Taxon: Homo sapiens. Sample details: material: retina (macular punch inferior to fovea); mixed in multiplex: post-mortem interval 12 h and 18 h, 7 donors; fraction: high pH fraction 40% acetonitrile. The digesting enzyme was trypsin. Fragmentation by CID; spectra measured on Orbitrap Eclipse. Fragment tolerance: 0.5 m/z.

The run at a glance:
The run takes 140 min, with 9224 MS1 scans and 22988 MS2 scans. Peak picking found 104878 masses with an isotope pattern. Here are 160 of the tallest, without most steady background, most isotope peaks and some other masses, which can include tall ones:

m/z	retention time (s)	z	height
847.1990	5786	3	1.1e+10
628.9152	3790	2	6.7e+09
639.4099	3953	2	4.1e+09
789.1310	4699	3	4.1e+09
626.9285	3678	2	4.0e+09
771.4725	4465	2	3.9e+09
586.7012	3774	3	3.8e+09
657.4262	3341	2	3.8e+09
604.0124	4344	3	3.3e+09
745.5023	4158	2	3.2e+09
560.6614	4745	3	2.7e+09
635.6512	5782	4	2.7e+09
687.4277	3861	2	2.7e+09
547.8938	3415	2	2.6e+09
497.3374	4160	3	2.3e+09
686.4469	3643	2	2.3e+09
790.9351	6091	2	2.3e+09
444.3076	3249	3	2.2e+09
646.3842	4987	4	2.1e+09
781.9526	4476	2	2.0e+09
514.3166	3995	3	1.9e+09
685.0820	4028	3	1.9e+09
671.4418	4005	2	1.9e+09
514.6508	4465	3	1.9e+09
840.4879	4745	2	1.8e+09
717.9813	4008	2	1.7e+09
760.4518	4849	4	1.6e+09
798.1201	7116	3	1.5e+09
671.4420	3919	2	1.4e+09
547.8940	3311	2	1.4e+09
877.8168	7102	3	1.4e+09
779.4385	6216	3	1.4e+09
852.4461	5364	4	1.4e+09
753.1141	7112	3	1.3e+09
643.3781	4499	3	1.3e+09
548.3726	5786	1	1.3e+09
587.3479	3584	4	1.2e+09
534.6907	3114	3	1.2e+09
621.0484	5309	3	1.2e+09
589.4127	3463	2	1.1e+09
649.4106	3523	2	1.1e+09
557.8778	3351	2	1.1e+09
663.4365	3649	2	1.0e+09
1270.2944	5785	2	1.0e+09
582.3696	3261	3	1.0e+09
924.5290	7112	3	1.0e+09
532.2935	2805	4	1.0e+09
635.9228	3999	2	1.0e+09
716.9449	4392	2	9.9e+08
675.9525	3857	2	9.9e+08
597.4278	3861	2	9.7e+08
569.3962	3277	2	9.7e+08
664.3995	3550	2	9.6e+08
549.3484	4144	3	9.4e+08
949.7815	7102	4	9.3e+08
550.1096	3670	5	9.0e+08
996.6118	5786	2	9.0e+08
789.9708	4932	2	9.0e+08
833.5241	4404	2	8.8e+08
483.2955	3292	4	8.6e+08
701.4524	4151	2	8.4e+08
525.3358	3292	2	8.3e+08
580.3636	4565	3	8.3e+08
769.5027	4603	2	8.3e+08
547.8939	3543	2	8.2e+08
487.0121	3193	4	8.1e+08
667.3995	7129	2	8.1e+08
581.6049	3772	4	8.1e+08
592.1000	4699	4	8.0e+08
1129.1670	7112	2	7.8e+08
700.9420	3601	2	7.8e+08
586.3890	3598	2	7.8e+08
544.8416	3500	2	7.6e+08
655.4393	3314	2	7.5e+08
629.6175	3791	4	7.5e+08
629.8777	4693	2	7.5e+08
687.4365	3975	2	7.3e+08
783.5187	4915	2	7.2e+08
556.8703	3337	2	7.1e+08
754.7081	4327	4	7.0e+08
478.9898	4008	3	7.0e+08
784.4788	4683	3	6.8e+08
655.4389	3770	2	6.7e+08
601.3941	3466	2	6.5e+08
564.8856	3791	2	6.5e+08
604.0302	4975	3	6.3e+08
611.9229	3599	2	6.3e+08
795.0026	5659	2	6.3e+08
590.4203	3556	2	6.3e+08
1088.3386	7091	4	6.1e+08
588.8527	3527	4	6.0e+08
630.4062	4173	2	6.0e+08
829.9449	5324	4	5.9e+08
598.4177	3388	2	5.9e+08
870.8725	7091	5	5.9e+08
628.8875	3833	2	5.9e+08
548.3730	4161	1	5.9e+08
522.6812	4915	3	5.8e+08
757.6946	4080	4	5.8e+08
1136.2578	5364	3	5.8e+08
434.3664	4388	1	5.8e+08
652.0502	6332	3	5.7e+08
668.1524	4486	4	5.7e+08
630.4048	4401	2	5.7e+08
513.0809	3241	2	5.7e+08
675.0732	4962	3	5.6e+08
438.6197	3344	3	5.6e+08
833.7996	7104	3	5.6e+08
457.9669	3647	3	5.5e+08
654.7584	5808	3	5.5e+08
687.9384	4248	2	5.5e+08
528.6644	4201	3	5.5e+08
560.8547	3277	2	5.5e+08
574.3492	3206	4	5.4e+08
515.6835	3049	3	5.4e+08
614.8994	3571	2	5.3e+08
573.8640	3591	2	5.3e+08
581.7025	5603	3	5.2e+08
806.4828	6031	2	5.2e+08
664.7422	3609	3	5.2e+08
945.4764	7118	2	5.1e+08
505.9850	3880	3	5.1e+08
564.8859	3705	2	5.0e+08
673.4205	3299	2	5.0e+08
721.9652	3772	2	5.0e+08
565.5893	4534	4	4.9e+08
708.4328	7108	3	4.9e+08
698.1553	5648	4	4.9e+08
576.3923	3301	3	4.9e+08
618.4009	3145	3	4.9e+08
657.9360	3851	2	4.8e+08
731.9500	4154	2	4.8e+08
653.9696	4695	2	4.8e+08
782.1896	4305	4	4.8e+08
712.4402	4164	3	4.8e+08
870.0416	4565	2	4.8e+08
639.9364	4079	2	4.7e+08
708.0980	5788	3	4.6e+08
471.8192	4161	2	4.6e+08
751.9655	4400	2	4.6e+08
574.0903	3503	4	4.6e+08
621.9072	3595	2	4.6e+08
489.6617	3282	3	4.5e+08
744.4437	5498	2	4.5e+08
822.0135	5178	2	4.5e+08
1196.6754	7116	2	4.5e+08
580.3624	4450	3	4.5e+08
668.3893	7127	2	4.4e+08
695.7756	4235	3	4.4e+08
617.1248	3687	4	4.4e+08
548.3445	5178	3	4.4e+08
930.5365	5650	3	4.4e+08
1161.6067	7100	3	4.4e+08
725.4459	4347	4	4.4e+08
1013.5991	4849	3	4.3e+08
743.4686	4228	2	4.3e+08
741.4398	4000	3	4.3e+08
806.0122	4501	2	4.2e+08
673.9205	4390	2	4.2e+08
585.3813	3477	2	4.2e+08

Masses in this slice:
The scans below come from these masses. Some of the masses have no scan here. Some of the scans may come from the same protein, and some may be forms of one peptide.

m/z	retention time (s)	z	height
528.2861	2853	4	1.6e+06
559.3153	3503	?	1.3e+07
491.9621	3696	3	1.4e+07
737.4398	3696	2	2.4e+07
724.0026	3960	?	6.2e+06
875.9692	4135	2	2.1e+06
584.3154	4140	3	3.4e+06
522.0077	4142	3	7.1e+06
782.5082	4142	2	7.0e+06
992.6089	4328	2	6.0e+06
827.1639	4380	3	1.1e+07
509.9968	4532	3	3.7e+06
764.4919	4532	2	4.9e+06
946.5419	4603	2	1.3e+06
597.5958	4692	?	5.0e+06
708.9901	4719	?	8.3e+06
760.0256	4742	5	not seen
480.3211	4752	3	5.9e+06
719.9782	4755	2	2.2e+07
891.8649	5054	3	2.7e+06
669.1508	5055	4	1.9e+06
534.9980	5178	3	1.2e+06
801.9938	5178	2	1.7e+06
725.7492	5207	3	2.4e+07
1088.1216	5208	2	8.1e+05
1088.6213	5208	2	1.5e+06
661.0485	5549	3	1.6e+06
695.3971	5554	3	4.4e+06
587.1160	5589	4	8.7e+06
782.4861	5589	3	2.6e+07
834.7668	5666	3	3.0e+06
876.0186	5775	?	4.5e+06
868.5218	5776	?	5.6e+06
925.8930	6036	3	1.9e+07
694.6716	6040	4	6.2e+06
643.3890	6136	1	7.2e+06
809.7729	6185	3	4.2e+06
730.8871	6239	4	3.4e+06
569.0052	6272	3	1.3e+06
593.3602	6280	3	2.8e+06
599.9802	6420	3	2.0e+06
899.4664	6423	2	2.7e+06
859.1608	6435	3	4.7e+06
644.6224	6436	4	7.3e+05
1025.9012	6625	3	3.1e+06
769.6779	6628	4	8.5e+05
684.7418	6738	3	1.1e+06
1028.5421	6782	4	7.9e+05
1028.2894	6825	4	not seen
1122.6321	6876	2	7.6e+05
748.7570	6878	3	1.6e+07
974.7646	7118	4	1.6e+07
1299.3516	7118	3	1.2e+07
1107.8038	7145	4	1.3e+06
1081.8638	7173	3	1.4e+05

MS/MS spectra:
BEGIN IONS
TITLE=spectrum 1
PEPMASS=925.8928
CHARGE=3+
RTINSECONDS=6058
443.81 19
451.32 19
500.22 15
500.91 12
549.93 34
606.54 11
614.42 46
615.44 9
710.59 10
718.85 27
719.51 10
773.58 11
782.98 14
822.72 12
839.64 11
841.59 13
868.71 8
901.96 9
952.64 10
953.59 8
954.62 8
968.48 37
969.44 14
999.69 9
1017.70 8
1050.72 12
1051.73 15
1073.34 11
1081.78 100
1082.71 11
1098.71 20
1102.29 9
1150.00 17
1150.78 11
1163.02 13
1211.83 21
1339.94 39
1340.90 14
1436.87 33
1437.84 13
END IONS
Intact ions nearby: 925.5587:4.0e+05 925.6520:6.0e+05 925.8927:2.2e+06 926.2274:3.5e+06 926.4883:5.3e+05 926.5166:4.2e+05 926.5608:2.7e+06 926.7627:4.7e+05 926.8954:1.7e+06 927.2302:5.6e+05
Candidate sequences:
* [TMTpro]-VLQQLLVLQPEQQLNIYK[TMTpro]: 99%
From: Phosphatidate cytidylyltransferase 1 (CDS1, Q92903)
Matched peaks: b5^2+ = 443.81 | y1 = 451.32 | b7^2+ = 549.93 | y2 = 614.42 | y2 isotope = 615.44 | y9^2+ or b10^2+ = 718.85 | b4 = 773.58 | y10^2+ = 782.98 | y11^2+ = 839.64 | y4 = 841.59 | y5 = 954.62 | b14^2+ = 968.48 | b6 = 999.69 | b16^2+ = 1081.78 | y6 = 1082.71 | b7 = 1098.71 | b8 = 1211.83 | b9 or y8 = 1339.94 | y9 = 1436.87 | y9 isotope = 1437.84

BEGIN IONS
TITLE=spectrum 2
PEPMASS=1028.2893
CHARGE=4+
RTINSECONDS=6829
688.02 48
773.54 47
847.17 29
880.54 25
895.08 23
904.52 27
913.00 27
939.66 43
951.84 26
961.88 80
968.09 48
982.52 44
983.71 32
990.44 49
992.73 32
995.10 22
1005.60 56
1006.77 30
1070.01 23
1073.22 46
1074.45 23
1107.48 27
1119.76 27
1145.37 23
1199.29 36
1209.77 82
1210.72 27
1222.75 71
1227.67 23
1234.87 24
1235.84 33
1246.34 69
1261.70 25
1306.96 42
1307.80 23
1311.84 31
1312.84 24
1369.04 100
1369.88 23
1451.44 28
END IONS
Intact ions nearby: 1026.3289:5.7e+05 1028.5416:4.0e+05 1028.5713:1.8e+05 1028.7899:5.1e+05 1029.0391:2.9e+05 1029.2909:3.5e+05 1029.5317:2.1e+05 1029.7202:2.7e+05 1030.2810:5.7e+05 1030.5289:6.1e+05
Candidate sequences:
* [TMTpro]-LLENEETQINGFC[Carbamidomethyl]IIENFK[TMTpro]GFTMQQAASLR: 90%
From: Retinaldehyde-binding protein 1 (RLBP1, P12271)
Matched peaks: y7 = 773.54 | b12^2+ = 847.17 | y13^2+ = 895.08 | y8 = 904.52 | y21^3+ = 913.00 | y9 = 1005.60 | y9 isotope = 1006.77 | y25^3+ = 1070.01 | y16^2+ = 1073.22 | y11 or y18^2+ = 1209.77 | b8 = 1261.70 | y20^2+ = 1311.84 | y21^2+ = 1369.04 | b19^2+ = 1451.44

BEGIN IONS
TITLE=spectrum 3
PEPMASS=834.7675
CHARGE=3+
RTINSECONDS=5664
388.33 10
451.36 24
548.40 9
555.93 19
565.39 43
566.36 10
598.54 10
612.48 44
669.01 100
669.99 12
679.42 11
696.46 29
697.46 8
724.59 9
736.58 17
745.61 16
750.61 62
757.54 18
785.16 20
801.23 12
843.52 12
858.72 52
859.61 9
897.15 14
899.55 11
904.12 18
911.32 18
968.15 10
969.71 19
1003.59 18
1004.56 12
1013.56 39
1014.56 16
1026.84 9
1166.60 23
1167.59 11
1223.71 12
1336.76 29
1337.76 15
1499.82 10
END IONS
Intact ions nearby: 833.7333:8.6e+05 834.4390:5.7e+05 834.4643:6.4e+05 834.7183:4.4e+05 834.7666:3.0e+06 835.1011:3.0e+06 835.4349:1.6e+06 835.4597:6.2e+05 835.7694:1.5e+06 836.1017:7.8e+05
Candidate sequences:
* [TMTpro]-SAC[Carbamidomethyl]IYNPIIYC[Carbamidomethyl]FMNK[TMTpro]: 99%
From: Short-wave-sensitive opsin 1 (OPN1SW, P03999)
Matched peaks: y1 = 451.36 | y2-NH3 = 548.40 | b7^2+ = 555.93 | y2 = 565.39 | y2 isotope = 566.36 | b8^2+ = 612.48 | b9^2+ = 669.01 | y3-NH3 = 679.42 | y3 = 696.46 | y3 isotope = 697.46 | b4 or y9-H2O^2+ = 736.58 | y9^2+ = 745.61 | b10^2+ = 750.61 | y4 = 843.52 | b5 = 899.55 | b12^2+ = 904.12 | b13^2+ = 969.71 | y5 = 1003.59 | y5 isotope = 1004.56 | b6 = 1013.56 | b6 isotope = 1014.56 | b14^2+ = 1026.84 | y6 = 1166.60 | y6 isotope = 1167.59 | b8 = 1223.71 | b9 = 1336.76 | b9 isotope = 1337.76 | b10 = 1499.82

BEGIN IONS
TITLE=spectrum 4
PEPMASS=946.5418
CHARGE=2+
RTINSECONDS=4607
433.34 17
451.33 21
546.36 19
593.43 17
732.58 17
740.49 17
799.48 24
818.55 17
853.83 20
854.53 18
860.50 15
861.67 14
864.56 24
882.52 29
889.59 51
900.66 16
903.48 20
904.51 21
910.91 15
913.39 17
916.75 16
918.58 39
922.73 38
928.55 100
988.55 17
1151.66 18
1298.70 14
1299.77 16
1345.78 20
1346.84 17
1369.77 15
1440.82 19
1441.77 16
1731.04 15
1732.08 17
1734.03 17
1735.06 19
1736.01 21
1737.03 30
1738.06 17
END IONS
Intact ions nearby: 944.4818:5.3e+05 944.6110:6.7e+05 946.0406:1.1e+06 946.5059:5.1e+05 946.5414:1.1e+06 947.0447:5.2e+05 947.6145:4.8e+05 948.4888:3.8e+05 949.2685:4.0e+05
Candidate sequences:
* [TMTpro]-QIWQQYFAAK[TMTpro] at M+1: 99%
From: ATP synthase mitochondrial F1 complex assembly factor 1 (ATPAF1, Q5TC12)
Matched peaks: b1 = 433.34 | y1 = 451.33 | b2 = 546.36 | y3 = 593.43 | b3 = 732.58 | y4 = 740.49 | b4 = 860.50 | y5 = 903.48 | b5 = 988.55 | b6 = 1151.66 | b7 = 1298.70 | y8 = 1345.78 | y8 isotope = 1346.84 | b8 = 1369.77 | b9 = 1440.82

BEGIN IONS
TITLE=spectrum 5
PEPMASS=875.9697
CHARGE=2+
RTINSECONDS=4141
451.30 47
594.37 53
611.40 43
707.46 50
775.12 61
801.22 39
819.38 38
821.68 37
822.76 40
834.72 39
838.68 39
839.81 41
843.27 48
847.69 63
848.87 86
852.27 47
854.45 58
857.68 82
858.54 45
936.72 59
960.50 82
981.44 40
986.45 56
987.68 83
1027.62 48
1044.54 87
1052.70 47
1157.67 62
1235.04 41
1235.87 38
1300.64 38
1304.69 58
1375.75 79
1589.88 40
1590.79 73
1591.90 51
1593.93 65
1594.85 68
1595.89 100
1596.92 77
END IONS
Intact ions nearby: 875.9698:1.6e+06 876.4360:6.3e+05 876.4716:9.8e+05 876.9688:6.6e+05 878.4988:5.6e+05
Candidate sequences:
* [TMTpro]-AAFLC[Carbamidomethyl]C[Carbamidomethyl]LC[Carbamidomethyl]K[TMTpro]: 99%
From: Serine/threonine-protein phosphatase 2A activator (PTPA, Q15257)
Matched peaks: y1 = 451.30 | b3 = 594.37 | y2 = 611.40 | b4 = 707.46 | b6 = 1027.62 | y5 = 1044.54 | y6 = 1157.67 | b8 = 1300.64 | y7 = 1304.69 | y8 = 1375.75

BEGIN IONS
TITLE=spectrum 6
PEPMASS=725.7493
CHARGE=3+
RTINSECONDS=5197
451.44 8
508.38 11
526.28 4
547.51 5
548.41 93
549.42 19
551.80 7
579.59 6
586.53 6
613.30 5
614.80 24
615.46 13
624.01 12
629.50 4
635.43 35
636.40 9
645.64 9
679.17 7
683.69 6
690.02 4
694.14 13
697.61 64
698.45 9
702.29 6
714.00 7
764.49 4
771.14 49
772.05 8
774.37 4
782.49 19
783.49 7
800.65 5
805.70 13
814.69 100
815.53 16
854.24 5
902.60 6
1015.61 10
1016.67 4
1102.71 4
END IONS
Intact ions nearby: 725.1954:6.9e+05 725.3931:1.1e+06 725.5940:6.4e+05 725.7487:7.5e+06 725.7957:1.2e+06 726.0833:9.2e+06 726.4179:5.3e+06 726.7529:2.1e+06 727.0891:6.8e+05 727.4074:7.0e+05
Candidate sequences:
* [TMTpro]-QVIEQLSSGFFSPK[TMTpro]: 99%
From: Glycogen phosphorylase, muscle form (PYGM, P11217)
Matched peaks: y1 = 451.44 | b6^2+ = 508.38 | y2 = 548.41 | y2 isotope = 549.42 | b7^2+ = 551.80 | b8-H2O^2+ = 586.53 | b9-H2O^2+ = 614.80 | b9^2+ = 624.01 | y3 = 635.43 | y3 isotope = 636.40 | b10^2+ = 697.61 | y4-H2O = 764.49 | b11^2+ = 771.14 | b4 = 774.37 | y4 = 782.49 | y4 isotope = 783.49 | b12-H2O^2+ = 805.70 | b12^2+ = 814.69 | b5 = 902.60 | b6 = 1015.61 | b6 isotope = 1016.67 | b7 = 1102.71

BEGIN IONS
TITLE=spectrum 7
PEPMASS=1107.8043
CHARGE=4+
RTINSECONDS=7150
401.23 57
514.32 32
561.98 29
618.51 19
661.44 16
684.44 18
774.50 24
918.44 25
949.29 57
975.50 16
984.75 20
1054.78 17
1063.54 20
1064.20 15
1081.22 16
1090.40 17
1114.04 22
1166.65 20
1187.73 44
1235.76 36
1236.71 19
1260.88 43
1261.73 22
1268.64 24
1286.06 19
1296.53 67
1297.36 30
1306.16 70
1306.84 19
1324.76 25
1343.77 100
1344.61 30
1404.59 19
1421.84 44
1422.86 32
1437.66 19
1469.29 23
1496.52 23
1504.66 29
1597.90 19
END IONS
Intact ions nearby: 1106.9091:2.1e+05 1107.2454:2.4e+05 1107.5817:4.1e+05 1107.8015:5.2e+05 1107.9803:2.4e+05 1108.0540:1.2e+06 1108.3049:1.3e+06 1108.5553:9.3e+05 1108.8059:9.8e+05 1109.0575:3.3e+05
Candidate sequences:
* [TMTpro]-GGELISNFISVAEQFAEEFFAGDVESFLNEYGLLPER: 90%
From: Phosducin (PDC, P20941)
Matched peaks: y3 = 401.23 | y4 = 514.32 | b8^2+ = 561.98 | b9^2+ = 618.51 | b4 = 661.44 | y6 = 684.44 | b5 = 774.50 | b15^2+ = 949.29 | b7 = 975.50 | b16^2+ = 984.75 | b18^2+ = 1114.04 | y20^2+ = 1166.65 | b9 = 1235.76 | b9 isotope = 1236.71 | b20^2+ = 1260.88 | b21^2+ = 1296.53 | b22^2+ = 1324.76 | y24^2+ = 1404.59 | b11 = 1421.84 | b11 isotope = 1422.86 | y12 = 1437.66 | b25^2+ = 1496.52 | y26^2+ = 1504.66

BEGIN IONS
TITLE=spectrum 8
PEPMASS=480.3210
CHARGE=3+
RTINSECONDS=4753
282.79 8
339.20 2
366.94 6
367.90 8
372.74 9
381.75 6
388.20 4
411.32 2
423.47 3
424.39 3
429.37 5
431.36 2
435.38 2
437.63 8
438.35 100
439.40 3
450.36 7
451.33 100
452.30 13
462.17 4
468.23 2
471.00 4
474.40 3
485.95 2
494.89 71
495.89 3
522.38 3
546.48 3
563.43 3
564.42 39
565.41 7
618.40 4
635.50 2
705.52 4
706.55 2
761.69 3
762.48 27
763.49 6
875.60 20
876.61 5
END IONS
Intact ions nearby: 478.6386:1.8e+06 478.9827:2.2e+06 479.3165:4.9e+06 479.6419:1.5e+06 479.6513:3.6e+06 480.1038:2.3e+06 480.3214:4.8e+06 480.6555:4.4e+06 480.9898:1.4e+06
Candidate sequences:
* [TMTpro]-SLLSGLLK[TMTpro]: 95%
From: RAC-alpha serine/threonine-protein kinase (AKT1, P31749)
Matched peaks: y2^2+ = 282.79 | y4^2+ = 367.90 | b5-H2O^2+ = 372.74 | b5^2+ = 381.75 | y5^2+ = 411.32 | b6^2+ = 438.35 | y1 = 451.33 | y1 isotope = 452.30 | b7^2+ = 494.89 | y2 = 564.42 | y2 isotope = 565.41 | b3 = 618.40 | b4 = 705.52 | b4 isotope = 706.55 | b5 = 762.48 | b5 isotope = 763.49 | b6 = 875.60 | b6 isotope = 876.61

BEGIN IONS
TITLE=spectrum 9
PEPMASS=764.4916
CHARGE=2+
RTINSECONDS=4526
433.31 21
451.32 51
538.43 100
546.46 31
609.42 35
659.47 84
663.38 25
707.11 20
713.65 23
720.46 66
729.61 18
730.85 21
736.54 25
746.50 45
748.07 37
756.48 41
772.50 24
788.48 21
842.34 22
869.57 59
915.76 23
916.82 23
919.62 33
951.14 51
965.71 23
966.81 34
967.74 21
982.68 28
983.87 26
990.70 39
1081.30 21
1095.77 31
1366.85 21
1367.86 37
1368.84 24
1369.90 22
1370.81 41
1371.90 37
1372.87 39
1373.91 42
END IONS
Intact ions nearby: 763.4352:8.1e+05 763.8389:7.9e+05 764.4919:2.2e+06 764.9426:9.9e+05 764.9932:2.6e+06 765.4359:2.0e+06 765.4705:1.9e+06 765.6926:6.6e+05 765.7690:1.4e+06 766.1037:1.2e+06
Candidate sequences:
* [TMTpro]-QLLLFASK[TMTpro]: 99%
From: ATP-dependent RNA helicase A (DHX9, Q08211)
Matched peaks: b1 = 433.31 | y1 = 451.32 | y2 = 538.43 | b2 = 546.46 | y3 = 609.42 | b3 = 659.47 | y4 = 756.48 | b4 = 772.50 | y5 = 869.57 | b5 = 919.62 | y6-NH3 = 965.71 | y6 = 982.68 | b6 = 990.70 | y7 = 1095.77

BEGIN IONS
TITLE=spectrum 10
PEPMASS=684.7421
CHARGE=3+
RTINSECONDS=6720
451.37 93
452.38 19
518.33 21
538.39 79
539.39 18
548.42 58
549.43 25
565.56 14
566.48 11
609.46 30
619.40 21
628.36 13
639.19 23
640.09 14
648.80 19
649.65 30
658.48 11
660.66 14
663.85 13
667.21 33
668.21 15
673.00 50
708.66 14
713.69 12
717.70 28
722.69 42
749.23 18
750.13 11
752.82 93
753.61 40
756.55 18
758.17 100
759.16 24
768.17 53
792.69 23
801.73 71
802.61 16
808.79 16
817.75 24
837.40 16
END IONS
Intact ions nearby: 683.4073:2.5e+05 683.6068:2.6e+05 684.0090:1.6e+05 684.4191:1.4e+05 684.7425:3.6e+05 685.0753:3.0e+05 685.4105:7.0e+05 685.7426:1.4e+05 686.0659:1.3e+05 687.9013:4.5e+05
Against scan 9, this peptide measures about 524.24 Da heavier. The peaks in common include that scan's y1, y2, y3 and y4.
Candidate sequences:
* GM[Oxidation]TLVTPLQLLLFASK[TMTpro]: 99%
From: ATP-dependent RNA helicase A (DHX9, Q08211)
Matched peaks: y1 = 451.37 | y1 isotope = 452.38 | b5 = 518.33 | y2 = 538.39 | y2 isotope = 539.39 | y7^2+ = 548.42 | y3 = 609.46 | b6 = 619.40 | y10^2+ = 717.70 | b13^2+ = 722.69 | y4 = 756.55 | b14^2+ = 758.17 | y11^2+ = 768.17 | b15-H2O^2+ = 792.69 | b15^2+ = 801.73 | y12^2+ = 817.75

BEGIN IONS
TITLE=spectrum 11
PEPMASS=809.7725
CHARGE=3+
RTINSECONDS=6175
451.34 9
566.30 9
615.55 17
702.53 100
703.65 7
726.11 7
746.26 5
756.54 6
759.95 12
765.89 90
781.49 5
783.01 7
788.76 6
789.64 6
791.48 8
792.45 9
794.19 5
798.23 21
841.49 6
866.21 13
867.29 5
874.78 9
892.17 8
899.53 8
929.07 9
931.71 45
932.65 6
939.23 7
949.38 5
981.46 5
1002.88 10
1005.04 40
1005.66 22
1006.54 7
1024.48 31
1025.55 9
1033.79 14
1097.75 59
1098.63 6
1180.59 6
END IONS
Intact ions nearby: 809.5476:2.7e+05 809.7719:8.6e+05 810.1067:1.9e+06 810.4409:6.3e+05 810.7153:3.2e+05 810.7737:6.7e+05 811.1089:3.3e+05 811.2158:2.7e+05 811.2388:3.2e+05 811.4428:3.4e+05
Candidate sequences:
* [TMTpro]-NIFLVAATLRPETMFGQTN: 98%
From: Leucine--tRNA ligase, cytoplasmic (LARS1, Q9P2J5)
Matched peaks: y5 = 566.30 | b9-H2O^2+ = 615.55 | b10^2+ = 702.53 | y14-H2O^2+ = 759.95 | b4 = 792.45 | y7 = 798.23 | b13^2+ or y16-H2O^2+ = 866.21 | y16^2+ or b5-NH3 = 874.78 | b14^2+ = 931.71 | y18^2+ or b15^2+ = 1005.04 | y9 = 1024.48 | y9 isotope = 1025.55 | b16^2+ or b7 = 1033.79 | b17^2+ = 1097.75 | y10 = 1180.59

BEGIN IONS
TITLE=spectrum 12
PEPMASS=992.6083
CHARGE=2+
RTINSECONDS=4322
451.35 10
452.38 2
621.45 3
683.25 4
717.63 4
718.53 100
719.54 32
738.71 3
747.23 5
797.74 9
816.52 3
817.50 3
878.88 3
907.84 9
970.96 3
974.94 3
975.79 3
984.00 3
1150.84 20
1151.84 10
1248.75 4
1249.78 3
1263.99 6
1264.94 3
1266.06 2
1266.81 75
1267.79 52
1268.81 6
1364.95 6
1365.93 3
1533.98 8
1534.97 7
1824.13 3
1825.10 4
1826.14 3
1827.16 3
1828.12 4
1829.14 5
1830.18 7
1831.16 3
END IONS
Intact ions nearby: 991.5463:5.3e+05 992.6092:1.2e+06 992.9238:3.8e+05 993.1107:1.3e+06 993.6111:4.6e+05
Candidate sequences:
* [TMTpro]-WEDK[TMTpro]VPGLK[TMTpro]: 99%
From: Microtubule-associated protein 1A (MAP1A, P78559)
Matched peaks: y1 = 451.35 | y1 isotope = 452.38 | y3 = 621.45 | y7^2+ = 683.25 | y4 = 718.53 | y4 isotope = 719.54 | y8-H2O^2+ = 738.71 | b4-NH3 = 1150.84 | b4-NH3 isotope = 1151.84 | b5-H2O = 1248.75 | b5 = 1266.81 | b5 isotope = 1267.79 | y7 = 1364.95 | y7 isotope = 1365.93 | b8 = 1533.98 | b8 isotope = 1534.97

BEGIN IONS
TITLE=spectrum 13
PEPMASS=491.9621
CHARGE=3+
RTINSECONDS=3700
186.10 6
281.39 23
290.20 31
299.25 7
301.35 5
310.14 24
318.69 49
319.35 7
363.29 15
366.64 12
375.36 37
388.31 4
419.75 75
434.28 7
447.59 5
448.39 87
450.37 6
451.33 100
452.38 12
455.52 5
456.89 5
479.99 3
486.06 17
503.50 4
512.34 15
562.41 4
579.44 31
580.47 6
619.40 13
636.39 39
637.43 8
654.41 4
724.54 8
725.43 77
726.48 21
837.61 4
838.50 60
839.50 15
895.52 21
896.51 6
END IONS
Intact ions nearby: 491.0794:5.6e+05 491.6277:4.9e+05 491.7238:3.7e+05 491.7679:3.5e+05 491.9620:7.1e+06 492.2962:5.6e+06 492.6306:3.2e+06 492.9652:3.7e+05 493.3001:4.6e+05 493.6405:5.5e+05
Candidate sequences:
* [TMTpro]-YWALGQK[TMTpro]: 99%
From: Microtubule-associated protein 1A (MAP1A, P78559)
Matched peaks: y2^2+ = 290.20 | y3^2+ = 318.69 | b3^2+ = 363.29 | y4^2+ = 375.36 | b4^2+ = 419.75 | y1-NH3 = 434.28 | b5^2+ = 448.39 | y1 = 451.33 | y1 isotope = 452.38 | parent-H2O^3+ = 486.06 | b6^2+ = 512.34 | y2-NH3 = 562.41 | y2 = 579.44 | y2 isotope = 580.47 | y3-NH3 = 619.40 | y3 = 636.39 | y3 isotope = 637.43 | b2 = 654.41 | b3 = 725.43 | b3 isotope = 726.48 | b4 = 838.50 | b4 isotope = 839.50 | b5 = 895.52 | b5 isotope = 896.51

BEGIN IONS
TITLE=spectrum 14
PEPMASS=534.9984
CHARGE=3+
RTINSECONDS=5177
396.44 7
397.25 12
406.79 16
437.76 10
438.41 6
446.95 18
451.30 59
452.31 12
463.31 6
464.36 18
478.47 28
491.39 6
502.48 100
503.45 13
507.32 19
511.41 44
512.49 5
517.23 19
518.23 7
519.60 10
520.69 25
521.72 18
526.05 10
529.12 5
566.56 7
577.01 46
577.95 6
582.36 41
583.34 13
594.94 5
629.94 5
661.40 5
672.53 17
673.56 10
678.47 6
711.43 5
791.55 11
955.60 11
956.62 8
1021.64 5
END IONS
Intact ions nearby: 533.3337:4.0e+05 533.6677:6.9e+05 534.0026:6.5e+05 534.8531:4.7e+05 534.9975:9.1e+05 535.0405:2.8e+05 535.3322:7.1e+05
Candidate sequences:
* [TMTpro]-ILFITEMK[TMTpro]: 99%
From: Serine/threonine-protein phosphatase 2A activator (PTPA, Q15257)
Matched peaks: b4^2+ = 396.44 | y4^2+ = 406.79 | b5-H2O^2+ = 437.76 | b5^2+ = 446.95 | y1 = 451.30 | y1 isotope = 452.31 | y5^2+ = 463.31 | b6-H2O^2+ = 502.48 | b6^2+ = 511.41 | parent-H2O^3+ = 529.12 | b7^2+ = 577.01 | y2 = 582.36 | y2 isotope = 583.34 | b3 = 678.47 | y3 = 711.43 | b4 = 791.55 | b6 = 1021.64

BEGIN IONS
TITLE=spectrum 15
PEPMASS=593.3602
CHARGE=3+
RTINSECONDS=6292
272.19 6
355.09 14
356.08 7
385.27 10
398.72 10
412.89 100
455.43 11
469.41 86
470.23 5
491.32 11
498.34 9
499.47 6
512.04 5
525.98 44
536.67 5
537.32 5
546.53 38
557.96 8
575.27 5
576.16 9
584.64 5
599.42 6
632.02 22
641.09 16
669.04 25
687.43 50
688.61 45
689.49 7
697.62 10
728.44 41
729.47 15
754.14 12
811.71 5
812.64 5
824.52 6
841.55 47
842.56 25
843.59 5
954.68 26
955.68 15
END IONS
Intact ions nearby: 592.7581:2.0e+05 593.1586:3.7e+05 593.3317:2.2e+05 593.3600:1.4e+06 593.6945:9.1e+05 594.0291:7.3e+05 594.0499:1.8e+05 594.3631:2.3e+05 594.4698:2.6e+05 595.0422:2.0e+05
Candidate sequences:
* [TMTpro]-WPVHLLETLLPR: 99%
From: Glycogen phosphorylase, muscle form (PYGM, P11217)
Matched peaks: y2 = 272.19 | y3 = 385.27 | b4^2+ = 412.89 | b5^2+ = 469.41 | b1 = 491.32 | y4 = 498.34 | b6^2+ = 525.98 | y9-H2O^2+ = 537.32 | y9^2+ = 546.53 | y5 = 599.42 | b8-H2O^2+ = 632.02 | b8^2+ = 641.09 | b3 = 687.43 | b9^2+ = 697.62 | y6 = 728.44 | y6 isotope = 729.47 | b10^2+ = 754.14 | b4 = 824.52 | y7 = 841.55 | y7 isotope = 842.56 | y8 = 954.68 | y8 isotope = 955.68

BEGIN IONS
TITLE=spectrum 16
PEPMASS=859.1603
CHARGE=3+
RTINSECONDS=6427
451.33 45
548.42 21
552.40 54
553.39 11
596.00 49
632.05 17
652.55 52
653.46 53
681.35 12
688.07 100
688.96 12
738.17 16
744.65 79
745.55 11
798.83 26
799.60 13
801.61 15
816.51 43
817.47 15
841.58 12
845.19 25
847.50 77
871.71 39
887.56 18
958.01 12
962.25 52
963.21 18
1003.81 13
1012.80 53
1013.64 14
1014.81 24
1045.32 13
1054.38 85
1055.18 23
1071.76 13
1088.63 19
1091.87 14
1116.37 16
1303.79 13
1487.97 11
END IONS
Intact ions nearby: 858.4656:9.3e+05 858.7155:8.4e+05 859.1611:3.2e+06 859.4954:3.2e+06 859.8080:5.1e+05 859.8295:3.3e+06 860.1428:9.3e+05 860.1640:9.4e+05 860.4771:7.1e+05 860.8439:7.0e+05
Candidate sequences:
* [TMTpro]-TMELLINAIAINSAYTTK[TMTpro]: 90%
From: Plasma membrane calcium-transporting ATPase 2 (ATP2B2, Q01814)
Matched peaks: y1 = 451.33 | y2 = 552.40 | y2 isotope = 553.39 | b8^2+ = 596.00 | b9^2+ = 652.55 | y3 = 653.46 | b10^2+ = 688.07 | b11^2+ = 744.65 | b12^2+ = 801.61 | y4 = 816.51 | y4 isotope = 817.47 | b13^2+ = 845.19 | b14-H2O^2+ = 871.71 | y5 = 887.56 | b15^2+ = 962.25 | b16-H2O^2+ = 1003.81 | b16^2+ = 1012.80 | b17-H2O^2+ = 1054.38 | y7 = 1088.63 | b9 = 1303.79 | b11 = 1487.97

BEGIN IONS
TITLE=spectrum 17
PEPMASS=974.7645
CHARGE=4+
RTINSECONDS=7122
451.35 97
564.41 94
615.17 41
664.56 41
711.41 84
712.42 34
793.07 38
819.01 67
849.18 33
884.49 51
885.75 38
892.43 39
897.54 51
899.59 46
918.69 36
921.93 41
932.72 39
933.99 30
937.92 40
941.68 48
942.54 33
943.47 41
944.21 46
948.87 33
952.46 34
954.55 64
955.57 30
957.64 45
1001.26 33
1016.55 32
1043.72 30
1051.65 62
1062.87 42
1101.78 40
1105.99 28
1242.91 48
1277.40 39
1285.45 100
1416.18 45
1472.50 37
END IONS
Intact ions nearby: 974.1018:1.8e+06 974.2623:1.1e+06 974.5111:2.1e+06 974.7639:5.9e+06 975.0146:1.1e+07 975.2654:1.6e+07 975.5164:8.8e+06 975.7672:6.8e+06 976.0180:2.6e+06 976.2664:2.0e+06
Candidate sequences:
* [TMTpro]-MFQSTAGSGGVQEDALM[Oxidation]AVSTLVEVLGGEFLK[TMTpro]: 90%
From: Importin subunit beta-1 (KPNB1, Q14974)
Matched peaks: y1 = 451.35 | y2 = 564.41 | b3 or y3 = 711.41 | y5 = 897.54 | b5 = 899.59 | b6-H2O = 952.46 | y6 = 954.55 | y6 isotope = 955.57 | b18^2+ = 1051.65 | y21^2+ = 1285.45

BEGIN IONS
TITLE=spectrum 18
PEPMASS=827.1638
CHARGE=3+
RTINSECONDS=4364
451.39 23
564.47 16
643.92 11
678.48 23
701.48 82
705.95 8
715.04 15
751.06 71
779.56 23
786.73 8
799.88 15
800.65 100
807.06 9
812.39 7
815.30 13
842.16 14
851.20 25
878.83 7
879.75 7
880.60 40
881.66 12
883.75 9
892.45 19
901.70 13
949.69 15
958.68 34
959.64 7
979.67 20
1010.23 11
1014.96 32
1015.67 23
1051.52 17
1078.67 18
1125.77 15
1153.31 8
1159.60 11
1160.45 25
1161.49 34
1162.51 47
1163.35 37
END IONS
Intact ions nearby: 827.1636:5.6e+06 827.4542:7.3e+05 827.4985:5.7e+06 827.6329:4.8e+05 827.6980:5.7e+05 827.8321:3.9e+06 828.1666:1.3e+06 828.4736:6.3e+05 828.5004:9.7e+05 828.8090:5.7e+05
Candidate sequences:
* [TMTpro]-FK[TMTpro]GPFTDVVTTNLK[TMTpro]: 99%
From: Vesicle-associated membrane protein-associated protein A (VAPA, Q9P0L0)
Matched peaks: y1 = 451.39 | y2 = 564.47 | b6^2+ = 643.92 | y3 = 678.48 | b7^2+ = 701.48 | b8^2+ = 751.06 | y4 = 779.56 | b9^2+ = 800.65 | b10-H2O^2+ = 842.16 | b10^2+ = 851.20 | y5 = 880.60 | y5 isotope = 881.66 | b11^2+ = 901.70 | b12-H2O^2+ = 949.69 | b12^2+ = 958.68 | y6 = 979.67 | y13^2+ or b13^2+ = 1014.96 | y7 = 1078.67

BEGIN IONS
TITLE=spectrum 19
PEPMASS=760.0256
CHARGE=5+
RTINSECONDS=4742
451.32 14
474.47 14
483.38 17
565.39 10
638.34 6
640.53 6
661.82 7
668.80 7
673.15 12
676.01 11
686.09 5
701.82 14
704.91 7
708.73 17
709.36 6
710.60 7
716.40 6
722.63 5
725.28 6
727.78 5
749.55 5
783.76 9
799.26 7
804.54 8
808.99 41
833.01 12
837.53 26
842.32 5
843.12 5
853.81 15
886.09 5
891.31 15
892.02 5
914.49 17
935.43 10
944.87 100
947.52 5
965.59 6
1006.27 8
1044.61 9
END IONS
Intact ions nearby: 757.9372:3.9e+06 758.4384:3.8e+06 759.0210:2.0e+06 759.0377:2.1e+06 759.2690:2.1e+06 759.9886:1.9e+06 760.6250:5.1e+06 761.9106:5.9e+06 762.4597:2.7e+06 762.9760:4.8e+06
Candidate sequences: unknown

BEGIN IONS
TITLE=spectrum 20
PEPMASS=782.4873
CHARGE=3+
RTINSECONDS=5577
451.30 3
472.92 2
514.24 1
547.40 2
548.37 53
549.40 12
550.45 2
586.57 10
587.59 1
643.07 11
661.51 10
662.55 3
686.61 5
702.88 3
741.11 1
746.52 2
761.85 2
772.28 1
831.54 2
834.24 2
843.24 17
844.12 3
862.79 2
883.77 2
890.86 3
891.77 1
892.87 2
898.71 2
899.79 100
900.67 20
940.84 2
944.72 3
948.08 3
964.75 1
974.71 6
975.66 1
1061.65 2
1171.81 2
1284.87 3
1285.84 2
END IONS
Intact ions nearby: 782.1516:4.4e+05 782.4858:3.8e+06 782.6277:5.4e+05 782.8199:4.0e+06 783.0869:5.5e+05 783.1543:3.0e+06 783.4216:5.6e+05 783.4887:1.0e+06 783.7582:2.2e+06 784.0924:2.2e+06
Candidate sequences:
* [TMTpro]-AQTLLIQVISGQQLPK[TMTpro]: 99%
From: 1-phosphatidylinositol 4,5-bisphosphate phosphodiesterase delta-4 (PLCD4, Q9BRC7)
Matched peaks: y1 = 451.30 | y2 = 548.37 | y2 isotope = 549.40 | b8^2+ = 586.57 | b9^2+ = 643.07 | y3 = 661.51 | y3 isotope = 662.55 | b10^2+ = 686.61 | b5 = 831.54 | b13-H2O^2+ = 834.24 | b13^2+ = 843.24 | b14^2+ = 899.79 | b6 = 944.72 | b15^2+ = 948.08 | y6 = 974.71 | y6 isotope = 975.66 | b8 = 1171.81 | b9 = 1284.87 | b9 isotope = 1285.84

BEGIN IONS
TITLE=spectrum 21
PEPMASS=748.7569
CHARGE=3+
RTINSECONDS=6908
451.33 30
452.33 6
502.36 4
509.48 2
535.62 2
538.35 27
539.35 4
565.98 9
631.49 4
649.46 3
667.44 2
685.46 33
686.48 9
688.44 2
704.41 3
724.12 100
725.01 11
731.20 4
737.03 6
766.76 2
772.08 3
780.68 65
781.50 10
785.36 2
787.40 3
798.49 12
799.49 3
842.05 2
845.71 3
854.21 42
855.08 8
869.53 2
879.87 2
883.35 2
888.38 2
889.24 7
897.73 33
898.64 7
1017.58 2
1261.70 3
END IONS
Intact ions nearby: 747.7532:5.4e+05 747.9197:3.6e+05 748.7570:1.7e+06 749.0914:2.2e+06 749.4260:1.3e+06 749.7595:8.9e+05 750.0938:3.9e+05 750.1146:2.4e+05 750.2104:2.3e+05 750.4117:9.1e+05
Candidate sequences:
* [TMTpro]-EDQVIQLMNAIFSK[TMTpro]: 99%
From: Dolichyl-diphosphooligosaccharide--protein glycosyltransferase subunit 2 (RPN2, P04844)
Matched peaks: y1 = 451.33 | y1 isotope = 452.33 | y2 = 538.35 | y2 isotope = 539.35 | b7^2+ = 565.98 | b8^2+ = 631.49 | y3-H2O = 667.44 | y3 = 685.46 | y3 isotope = 686.48 | b9^2+ = 688.44 | b10^2+ = 724.12 | b11^2+ = 780.68 | y4 = 798.49 | y4 isotope = 799.49 | b12^2+ = 854.21 | y5 = 869.53 | b13^2+ = 897.73 | b6 = 1017.58 | b8 = 1261.70

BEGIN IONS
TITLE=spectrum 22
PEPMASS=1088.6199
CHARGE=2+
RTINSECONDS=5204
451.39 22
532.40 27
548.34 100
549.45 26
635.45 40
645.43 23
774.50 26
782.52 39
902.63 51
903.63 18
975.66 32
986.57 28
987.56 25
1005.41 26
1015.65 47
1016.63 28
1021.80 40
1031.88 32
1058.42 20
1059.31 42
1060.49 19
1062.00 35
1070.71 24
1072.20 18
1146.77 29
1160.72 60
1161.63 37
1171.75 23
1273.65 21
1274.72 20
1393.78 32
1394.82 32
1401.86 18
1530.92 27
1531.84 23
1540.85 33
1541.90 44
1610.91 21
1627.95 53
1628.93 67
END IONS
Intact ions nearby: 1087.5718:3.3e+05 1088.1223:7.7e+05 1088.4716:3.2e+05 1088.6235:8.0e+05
Candidate sequences:
* [TMTpro]-QVIEQLSSGFFSPK[TMTpro] at M+1: 99%
From: Glycogen phosphorylase, muscle form (PYGM, P11217)
Matched peaks: y1 = 451.39 | b2 = 532.40 | y2 = 548.34 | y2 isotope = 549.45 | y3 = 635.45 | b3 = 645.43 | b4 = 774.50 | y4 = 782.52 | b5 = 902.63 | b5 isotope = 903.63 | y6 = 986.57 | b6 = 1015.65 | b6 isotope = 1016.63 | y8 = 1160.72 | y8 isotope = 1161.63 | b8-H2O = 1171.75 | y9 = 1273.65 | y9 isotope = 1274.72 | b10 = 1393.78 | b10 isotope = 1394.82 | y10 = 1401.86 | y11 = 1530.92 | y11 isotope = 1531.84 | b11 = 1540.85 | b12-NH3 = 1610.91 | b12 = 1627.95

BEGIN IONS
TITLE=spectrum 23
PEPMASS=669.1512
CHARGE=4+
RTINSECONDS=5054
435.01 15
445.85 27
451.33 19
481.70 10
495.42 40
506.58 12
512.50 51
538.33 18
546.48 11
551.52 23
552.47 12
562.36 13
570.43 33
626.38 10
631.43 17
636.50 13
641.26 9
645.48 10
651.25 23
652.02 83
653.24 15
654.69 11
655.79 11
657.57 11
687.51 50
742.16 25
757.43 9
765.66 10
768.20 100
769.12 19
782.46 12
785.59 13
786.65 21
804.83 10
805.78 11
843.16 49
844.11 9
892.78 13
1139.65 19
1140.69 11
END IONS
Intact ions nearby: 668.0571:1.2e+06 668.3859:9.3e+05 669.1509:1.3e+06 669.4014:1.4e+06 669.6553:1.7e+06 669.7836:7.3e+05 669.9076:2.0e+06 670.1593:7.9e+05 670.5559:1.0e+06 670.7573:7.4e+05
Candidate sequences:
* [TMTpro]-VFPNQVLK[TMTpro]PFLEDSK[TMTpro]: 99%
From: Large ribosomal subunit protein uL10m (MRPL10, Q7Z7H8)
Matched peaks: y1 = 451.33 | b6^2+ = 495.42 | y2 = 538.33 | y7^2+ = 570.43 | b8^2+ = 768.20 | y4 = 782.46 | y8^2+ = 786.65 | y9^2+ = 843.16 | y10^2+ = 892.78 | y7 = 1139.65 | y7 isotope = 1140.69

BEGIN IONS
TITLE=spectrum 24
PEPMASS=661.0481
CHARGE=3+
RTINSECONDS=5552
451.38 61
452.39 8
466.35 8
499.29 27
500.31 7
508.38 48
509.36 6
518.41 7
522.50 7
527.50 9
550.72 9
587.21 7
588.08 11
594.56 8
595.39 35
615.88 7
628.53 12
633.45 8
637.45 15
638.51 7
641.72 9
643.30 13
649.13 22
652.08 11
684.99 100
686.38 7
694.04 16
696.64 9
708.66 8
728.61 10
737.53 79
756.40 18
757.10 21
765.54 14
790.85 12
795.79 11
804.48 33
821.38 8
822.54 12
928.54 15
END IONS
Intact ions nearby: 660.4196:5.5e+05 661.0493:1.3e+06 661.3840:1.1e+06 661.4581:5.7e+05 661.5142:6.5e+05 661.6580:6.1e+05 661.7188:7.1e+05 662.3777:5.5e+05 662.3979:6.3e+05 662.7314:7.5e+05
Candidate sequences:
* [TMTpro]-FVFETPFTLSGK[TMTpro]: 99%
From: Dedicator of cytokinesis protein 10 (DOCK10, Q96BY6)
Matched peaks: y1 = 451.38 | y2 = 508.38 | y2 isotope = 509.36 | y7-H2O^2+ = 518.41 | y7^2+ = 527.50 | y3 = 595.39 | b8-H2O^2+ = 628.53 | b8^2+ = 637.45 | b9-H2O^2+ = 684.99 | b9^2+ = 694.04 | y4 = 708.66 | b10-H2O^2+ = 728.61 | b10^2+ = 737.53 | y11^2+ = 765.54 | b5 = 928.54

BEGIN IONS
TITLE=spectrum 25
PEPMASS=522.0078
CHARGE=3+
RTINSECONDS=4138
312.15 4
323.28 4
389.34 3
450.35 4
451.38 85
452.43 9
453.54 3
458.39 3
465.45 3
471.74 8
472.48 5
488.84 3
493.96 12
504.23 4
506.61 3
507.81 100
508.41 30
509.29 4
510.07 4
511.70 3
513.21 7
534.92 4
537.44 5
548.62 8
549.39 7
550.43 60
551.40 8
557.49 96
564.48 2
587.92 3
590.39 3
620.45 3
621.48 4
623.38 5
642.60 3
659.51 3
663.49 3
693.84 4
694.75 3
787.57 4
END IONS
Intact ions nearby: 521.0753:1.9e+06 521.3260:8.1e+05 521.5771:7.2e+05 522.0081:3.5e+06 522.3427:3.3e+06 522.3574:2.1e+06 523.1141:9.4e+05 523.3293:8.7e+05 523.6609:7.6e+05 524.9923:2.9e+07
Candidate sequences:
* [TMTpro]-VAALQNLVK[TMTpro]: 99%
From: Importin subunit beta-1 (KPNB1, Q14974)
Matched peaks: y4^2+ = 389.34 | y1 = 451.38 | y1 isotope = 452.43 | b7^2+ = 507.81 | y6^2+ = 510.07 | y2 = 550.43 | y2 isotope = 551.40 | b8^2+ = 557.49 | b4 = 659.51 | y3 = 663.49 | b5 = 787.57

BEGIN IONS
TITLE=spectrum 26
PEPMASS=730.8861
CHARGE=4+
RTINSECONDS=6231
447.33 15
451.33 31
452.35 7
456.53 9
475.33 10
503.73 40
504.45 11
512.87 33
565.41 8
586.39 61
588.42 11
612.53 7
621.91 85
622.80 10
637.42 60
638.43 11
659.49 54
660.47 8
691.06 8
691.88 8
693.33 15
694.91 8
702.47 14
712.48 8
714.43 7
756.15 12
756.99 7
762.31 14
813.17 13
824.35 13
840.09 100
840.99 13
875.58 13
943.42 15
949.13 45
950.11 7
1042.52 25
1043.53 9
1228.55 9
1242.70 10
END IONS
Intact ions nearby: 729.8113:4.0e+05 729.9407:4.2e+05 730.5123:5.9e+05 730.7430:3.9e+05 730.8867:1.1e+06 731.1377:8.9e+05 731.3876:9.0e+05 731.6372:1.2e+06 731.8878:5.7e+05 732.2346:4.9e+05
Candidate sequences:
* [TMTpro]-FMVQTIFAPPNTSDMEAVWK[TMTpro]: 90%
From: Vesicle-associated membrane protein-associated protein A (VAPA, Q9P0L0)
Matched peaks: y1 = 451.33 | b6^2+ = 512.87 | b2-H2O = 565.41 | b7^2+ = 586.39 | b8^2+ = 621.91 | y2 = 637.42 | y2 isotope = 638.43 | y12^2+ = 840.09 | y13^2+ = 875.58 | y14^2+ = 949.13 | b8 = 1242.70

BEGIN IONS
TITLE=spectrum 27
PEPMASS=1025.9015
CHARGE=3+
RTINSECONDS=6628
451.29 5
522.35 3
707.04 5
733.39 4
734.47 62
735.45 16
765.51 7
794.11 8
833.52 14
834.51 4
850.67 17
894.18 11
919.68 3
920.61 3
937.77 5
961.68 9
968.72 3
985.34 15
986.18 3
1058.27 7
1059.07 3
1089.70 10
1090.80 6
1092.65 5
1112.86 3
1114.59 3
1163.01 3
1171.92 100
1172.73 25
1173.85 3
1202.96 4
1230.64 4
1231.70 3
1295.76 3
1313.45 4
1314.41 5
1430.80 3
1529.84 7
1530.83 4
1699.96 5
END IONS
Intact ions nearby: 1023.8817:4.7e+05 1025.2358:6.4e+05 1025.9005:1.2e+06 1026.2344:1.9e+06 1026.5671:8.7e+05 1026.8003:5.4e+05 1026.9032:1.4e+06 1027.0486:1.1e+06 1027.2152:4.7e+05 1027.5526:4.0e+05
Candidate sequences:
* [TMTpro]-TNLESAFYSIVGLSSLGAQVPDAK[TMTpro]: 99%
From: Dolichyl-diphosphooligosaccharide--protein glycosyltransferase subunit 2 (RPN2, P04844)
Matched peaks: y1 = 451.29 | y2 = 522.35 | y4 = 734.47 | y4 isotope = 735.45 | b12^2+ = 794.11 | y5 = 833.52 | y5 isotope = 834.51 | b13^2+ = 850.67 | b14^2+ = 894.18 | b15^2+ = 937.77 | y6 = 961.68 | b16-H2O^2+ = 985.34 | b18^2+ = 1058.27 | y8 = 1089.70 | y8 isotope = 1090.80 | y19^2+ = 1114.59 | b20^2+ = 1171.92 | b8 = 1230.64 | b8 isotope = 1231.70 | b23^2+ = 1313.45 | b10 = 1430.80 | b11 = 1529.84 | b11 isotope = 1530.83 | b13 = 1699.96

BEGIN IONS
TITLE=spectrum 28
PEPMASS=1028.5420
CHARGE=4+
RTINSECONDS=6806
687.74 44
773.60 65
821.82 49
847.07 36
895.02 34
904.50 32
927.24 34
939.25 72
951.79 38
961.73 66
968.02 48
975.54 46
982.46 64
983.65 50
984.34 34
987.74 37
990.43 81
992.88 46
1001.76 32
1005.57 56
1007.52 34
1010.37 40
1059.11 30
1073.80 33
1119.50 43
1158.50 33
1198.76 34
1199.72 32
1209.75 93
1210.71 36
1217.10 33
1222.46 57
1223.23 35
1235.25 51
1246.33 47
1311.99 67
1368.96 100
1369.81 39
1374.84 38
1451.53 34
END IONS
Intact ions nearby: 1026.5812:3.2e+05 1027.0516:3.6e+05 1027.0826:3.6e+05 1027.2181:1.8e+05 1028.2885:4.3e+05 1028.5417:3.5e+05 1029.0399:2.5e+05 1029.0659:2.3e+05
Candidate sequences:
* [TMTpro]-LLENEETQINGFC[Carbamidomethyl]IIENFK[TMTpro]GFTMQQAASLR at M+1: 85%
From: Retinaldehyde-binding protein 1 (RLBP1, P12271)
Matched peaks: y7 = 773.60 | y8 = 904.50 | y9 = 1005.57 | y11 = 1209.75 | y11 isotope = 1210.71 | b18^2+ = 1235.25 | y20^2+ = 1311.99 | y21^2+ = 1368.96 | b9 = 1374.84 | b19^2+ = 1451.53

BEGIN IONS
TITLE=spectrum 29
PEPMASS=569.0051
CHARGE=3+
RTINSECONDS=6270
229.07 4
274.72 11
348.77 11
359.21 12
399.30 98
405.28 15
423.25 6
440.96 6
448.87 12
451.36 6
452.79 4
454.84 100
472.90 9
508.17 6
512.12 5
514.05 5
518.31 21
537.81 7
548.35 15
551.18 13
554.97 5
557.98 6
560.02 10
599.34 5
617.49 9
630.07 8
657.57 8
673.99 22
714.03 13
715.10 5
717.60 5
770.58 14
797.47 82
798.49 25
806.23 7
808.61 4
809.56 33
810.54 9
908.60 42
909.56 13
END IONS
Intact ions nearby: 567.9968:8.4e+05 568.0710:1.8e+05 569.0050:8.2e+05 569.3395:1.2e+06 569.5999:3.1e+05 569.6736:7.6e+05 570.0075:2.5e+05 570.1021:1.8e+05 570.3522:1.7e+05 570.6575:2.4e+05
Candidate sequences:
* [TMTpro]-FFPLVPDLLSPR: 90%
From: Methyltransferase HEMK2 (HEMK2, Q9Y5N5)
Matched peaks: b3^2+ = 348.77 | y3 = 359.21 | y7^2+ = 399.30 | b4^2+ = 405.28 | y8^2+ = 448.87 | b5^2+ = 454.84 | b2 = 599.34 | b8^2+ = 617.49 | b9^2+ = 673.99 | b10^2+ = 717.60 | y7 = 797.47 | y7 isotope = 798.49 | b4 = 809.56 | b4 isotope = 810.54 | b5 = 908.60 | b5 isotope = 909.56

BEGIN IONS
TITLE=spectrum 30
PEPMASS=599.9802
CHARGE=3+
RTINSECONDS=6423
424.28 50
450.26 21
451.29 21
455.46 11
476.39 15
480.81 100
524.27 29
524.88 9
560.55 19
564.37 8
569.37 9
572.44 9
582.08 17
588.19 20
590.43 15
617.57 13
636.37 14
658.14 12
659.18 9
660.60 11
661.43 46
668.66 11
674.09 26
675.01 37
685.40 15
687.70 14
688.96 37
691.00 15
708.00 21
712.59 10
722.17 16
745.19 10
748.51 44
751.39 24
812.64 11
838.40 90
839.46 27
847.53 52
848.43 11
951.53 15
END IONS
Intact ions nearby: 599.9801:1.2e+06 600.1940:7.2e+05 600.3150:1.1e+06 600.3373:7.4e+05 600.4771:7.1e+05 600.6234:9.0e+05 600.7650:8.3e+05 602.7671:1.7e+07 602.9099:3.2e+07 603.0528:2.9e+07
Candidate sequences:
* [TMTpro]-LDQWLSDWFQR: 99%
From: 1-phosphatidylinositol 4,5-bisphosphate phosphodiesterase delta-4 (PLCD4, Q9BRC7)
Matched peaks: b4^2+ = 424.28 | y3 = 450.26 | y7^2+ = 476.39 | b5^2+ = 480.81 | b6^2+ = 524.27 | y8^2+ = 569.37 | b7^2+ = 582.08 | y4 = 636.37 | b3 = 661.43 | b8^2+ = 675.01 | y10^2+ = 691.00 | b9^2+ = 748.51 | y5 = 751.39 | b10^2+ = 812.64 | y6 = 838.40 | y6 isotope = 839.46 | b4 = 847.53 | b4 isotope = 848.43 | y7 = 951.53

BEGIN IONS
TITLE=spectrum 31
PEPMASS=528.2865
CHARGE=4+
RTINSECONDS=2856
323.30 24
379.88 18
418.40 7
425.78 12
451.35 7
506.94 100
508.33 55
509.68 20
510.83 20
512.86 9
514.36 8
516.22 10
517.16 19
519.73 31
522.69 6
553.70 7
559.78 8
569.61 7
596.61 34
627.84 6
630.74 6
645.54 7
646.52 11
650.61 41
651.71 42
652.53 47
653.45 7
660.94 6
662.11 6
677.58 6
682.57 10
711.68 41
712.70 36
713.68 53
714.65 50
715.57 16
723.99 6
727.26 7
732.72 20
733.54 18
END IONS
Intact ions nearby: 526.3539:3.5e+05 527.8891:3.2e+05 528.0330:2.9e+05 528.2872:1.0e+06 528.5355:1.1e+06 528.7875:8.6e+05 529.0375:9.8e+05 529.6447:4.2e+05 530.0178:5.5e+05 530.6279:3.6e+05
Candidate sequences: no peptide assigned

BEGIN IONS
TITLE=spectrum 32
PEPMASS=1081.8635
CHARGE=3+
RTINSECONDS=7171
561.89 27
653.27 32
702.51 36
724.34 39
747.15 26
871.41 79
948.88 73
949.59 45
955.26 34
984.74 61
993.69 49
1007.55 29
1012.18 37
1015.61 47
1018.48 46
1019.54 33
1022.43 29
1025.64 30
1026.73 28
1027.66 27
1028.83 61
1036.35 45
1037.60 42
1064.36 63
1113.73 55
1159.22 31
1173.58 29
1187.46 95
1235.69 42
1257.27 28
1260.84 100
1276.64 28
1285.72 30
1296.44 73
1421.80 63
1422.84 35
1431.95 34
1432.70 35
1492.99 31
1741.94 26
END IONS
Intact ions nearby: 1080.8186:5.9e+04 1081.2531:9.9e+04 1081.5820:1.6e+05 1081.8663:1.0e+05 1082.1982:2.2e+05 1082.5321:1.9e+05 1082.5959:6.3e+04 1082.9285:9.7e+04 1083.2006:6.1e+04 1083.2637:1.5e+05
Compared with scan 7, this peptide measures about 1184.62 Da lighter. Recurring here: that scan's b8^2+, b9, b11, b15^2+, b16^2+, b18^2+, b20^2+ and b21^2+.
Candidate sequences:
* [TMTpro]-GGELISNFISVAEQFAEEFFAGDVESF: 90%
From: Phosducin (PDC, P20941)
Matched peaks: b8^2+ = 561.89 | y6 = 653.27 | y7 = 724.34 | b12^2+ = 747.15 | y8 = 871.41 | b15^2+ = 948.88 | b16^2+ = 984.74 | y9 = 1018.48 | y9 isotope = 1019.54 | b18^2+ = 1113.73 | b19^2+ = 1187.46 | b9 = 1235.69 | b20^2+ = 1260.84 | y11 = 1276.64 | b21^2+ = 1296.44 | b11 = 1421.80 | b11 isotope = 1422.84 | b24^2+ = 1431.95 | b12 = 1492.99

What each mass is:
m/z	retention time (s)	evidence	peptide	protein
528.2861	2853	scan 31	unknown	-
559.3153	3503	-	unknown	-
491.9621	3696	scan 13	[TMTpro]-YWALGQK[TMTpro]	MAP1A
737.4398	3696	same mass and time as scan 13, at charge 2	[TMTpro]-YWALGQK[TMTpro]	MAP1A
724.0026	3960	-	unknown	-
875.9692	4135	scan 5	[TMTpro]-AAFLC[Carbamidomethyl]C[Carbamidomethyl]LC[Carbamidomethyl]K[TMTpro]	PTPA
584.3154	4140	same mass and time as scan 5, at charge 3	[TMTpro]-AAFLC[Carbamidomethyl]C[Carbamidomethyl]LC[Carbamidomethyl]K[TMTpro]	PTPA
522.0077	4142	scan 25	[TMTpro]-VAALQNLVK[TMTpro]	KPNB1
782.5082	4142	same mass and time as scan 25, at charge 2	[TMTpro]-VAALQNLVK[TMTpro]	KPNB1
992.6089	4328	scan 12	[TMTpro]-WEDK[TMTpro]VPGLK[TMTpro]	MAP1A
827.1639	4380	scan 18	[TMTpro]-FK[TMTpro]GPFTDVVTTNLK[TMTpro]	VAPA
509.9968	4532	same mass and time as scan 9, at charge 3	[TMTpro]-QLLLFASK[TMTpro]	DHX9
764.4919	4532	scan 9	[TMTpro]-QLLLFASK[TMTpro]	DHX9
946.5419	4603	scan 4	[TMTpro]-QIWQQYFAAK[TMTpro] at M+1	ATPAF1
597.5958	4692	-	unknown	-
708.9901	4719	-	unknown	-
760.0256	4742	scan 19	unknown	-
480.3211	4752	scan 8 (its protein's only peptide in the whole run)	[TMTpro]-SLLSGLLK[TMTpro]	AKT1 (rests on one peptide)
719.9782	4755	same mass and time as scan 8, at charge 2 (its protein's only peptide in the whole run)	[TMTpro]-SLLSGLLK[TMTpro]	AKT1 (rests on one peptide)
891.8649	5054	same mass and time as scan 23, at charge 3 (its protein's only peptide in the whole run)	[TMTpro]-VFPNQVLK[TMTpro]PFLEDSK[TMTpro]	MRPL10 (rests on one peptide)
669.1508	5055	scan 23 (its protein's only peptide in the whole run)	[TMTpro]-VFPNQVLK[TMTpro]PFLEDSK[TMTpro]	MRPL10 (rests on one peptide)
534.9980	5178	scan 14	[TMTpro]-ILFITEMK[TMTpro]	PTPA
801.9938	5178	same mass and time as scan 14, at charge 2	[TMTpro]-ILFITEMK[TMTpro]	PTPA
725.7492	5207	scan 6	[TMTpro]-QVIEQLSSGFFSPK[TMTpro]	PYGM
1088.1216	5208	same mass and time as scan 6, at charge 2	[TMTpro]-QVIEQLSSGFFSPK[TMTpro]	PYGM
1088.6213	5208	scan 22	[TMTpro]-QVIEQLSSGFFSPK[TMTpro] at M+1	PYGM
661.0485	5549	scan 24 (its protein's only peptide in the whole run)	[TMTpro]-FVFETPFTLSGK[TMTpro]	DOCK10 (rests on one peptide)
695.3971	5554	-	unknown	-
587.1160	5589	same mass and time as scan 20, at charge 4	[TMTpro]-AQTLLIQVISGQQLPK[TMTpro]	PLCD4
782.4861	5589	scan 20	[TMTpro]-AQTLLIQVISGQQLPK[TMTpro]	PLCD4
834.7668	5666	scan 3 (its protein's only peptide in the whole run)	[TMTpro]-SAC[Carbamidomethyl]IYNPIIYC[Carbamidomethyl]FMNK[TMTpro]	OPN1SW (rests on one peptide)
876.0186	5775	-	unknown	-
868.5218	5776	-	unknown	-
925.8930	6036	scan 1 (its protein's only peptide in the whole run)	[TMTpro]-VLQQLLVLQPEQQLNIYK[TMTpro]	CDS1 (rests on one peptide)
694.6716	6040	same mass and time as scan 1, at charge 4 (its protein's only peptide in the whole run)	[TMTpro]-VLQQLLVLQPEQQLNIYK[TMTpro]	CDS1 (rests on one peptide)
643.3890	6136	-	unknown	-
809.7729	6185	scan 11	[TMTpro]-NIFLVAATLRPETMFGQTN	LARS1
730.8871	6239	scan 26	[TMTpro]-FMVQTIFAPPNTSDMEAVWK[TMTpro]	VAPA
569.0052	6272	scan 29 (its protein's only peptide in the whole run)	[TMTpro]-FFPLVPDLLSPR	HEMK2 (rests on one peptide)
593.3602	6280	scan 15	[TMTpro]-WPVHLLETLLPR	PYGM
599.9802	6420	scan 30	[TMTpro]-LDQWLSDWFQR	PLCD4
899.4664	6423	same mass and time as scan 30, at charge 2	[TMTpro]-LDQWLSDWFQR	PLCD4
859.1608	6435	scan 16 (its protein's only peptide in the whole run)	[TMTpro]-TMELLINAIAINSAYTTK[TMTpro]	ATP2B2 (rests on one peptide)
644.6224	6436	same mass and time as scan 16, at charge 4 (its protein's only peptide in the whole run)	[TMTpro]-TMELLINAIAINSAYTTK[TMTpro]	ATP2B2 (rests on one peptide)
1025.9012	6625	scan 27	[TMTpro]-TNLESAFYSIVGLSSLGAQVPDAK[TMTpro]	RPN2
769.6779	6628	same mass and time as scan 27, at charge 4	[TMTpro]-TNLESAFYSIVGLSSLGAQVPDAK[TMTpro]	RPN2
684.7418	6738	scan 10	GM[Oxidation]TLVTPLQLLLFASK[TMTpro]	DHX9
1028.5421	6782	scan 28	[TMTpro]-LLENEETQINGFC[Carbamidomethyl]IIENFK[TMTpro]GFTMQQAASLR at M+1	RLBP1
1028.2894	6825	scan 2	[TMTpro]-LLENEETQINGFC[Carbamidomethyl]IIENFK[TMTpro]GFTMQQAASLR	RLBP1
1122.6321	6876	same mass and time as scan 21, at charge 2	[TMTpro]-EDQVIQLMNAIFSK[TMTpro]	RPN2
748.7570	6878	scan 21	[TMTpro]-EDQVIQLMNAIFSK[TMTpro]	RPN2
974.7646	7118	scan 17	[TMTpro]-MFQSTAGSGGVQEDALM[Oxidation]AVSTLVEVLGGEFLK[TMTpro]	KPNB1
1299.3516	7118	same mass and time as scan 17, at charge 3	[TMTpro]-MFQSTAGSGGVQEDALM[Oxidation]AVSTLVEVLGGEFLK[TMTpro]	KPNB1
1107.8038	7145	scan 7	[TMTpro]-GGELISNFISVAEQFAEEFFAGDVESFLNEYGLLPER	PDC
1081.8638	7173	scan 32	[TMTpro]-GGELISNFISVAEQFAEEFFAGDVESF	PDC

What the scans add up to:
- Scans 5 and 14: 2 peptides of Serine/threonine-protein phosphatase 2A activator (PTPA, Q15257). These scans cover residues 195-203 and 292-299 of its 358 residues.
- Scans 6, 15 and 22: 2 peptides of Glycogen phosphorylase, muscle form (PYGM, P11217). These scans cover residues 388-399 and 741-754 of its 842 residues.
- Scans 7 and 32: 2 peptides of Phosducin (PDC, P20941). These scans cover residues 194-230 of its 246 residues.
- Scans 9 and 10: 2 peptides of ATP-dependent RNA helicase A (DHX9, Q08211). These scans cover residues 1058-1073 of its 1270 residues.
- Scans 12 and 13: 2 peptides of Microtubule-associated protein 1A (MAP1A, P78559). These scans cover residues 1342-1350 and 1555-1561 of its 2803 residues.
- Scans 17 and 25: 2 peptides of Importin subunit beta-1 (KPNB1, Q14974). These scans cover residues 235-243 and 614-645 of its 876 residues.
- Scans 18 and 26: 2 peptides of Vesicle-associated membrane protein-associated protein A (VAPA, Q9P0L0). These scans cover residues 25-38 and 95-114 of its 249 residues.
- Scans 20 and 30: 2 peptides of 1-phosphatidylinositol 4,5-bisphosphate phosphodiesterase delta-4 (PLCD4, Q9BRC7). These scans cover residues 135-145 and 626-641 of its 762 residues.
- Scans 21 and 27: 2 peptides of Dolichyl-diphosphooligosaccharide--protein glycosyltransferase subunit 2 (RPN2, P04844). These scans cover residues 46-69 and 230-243 of its 631 residues.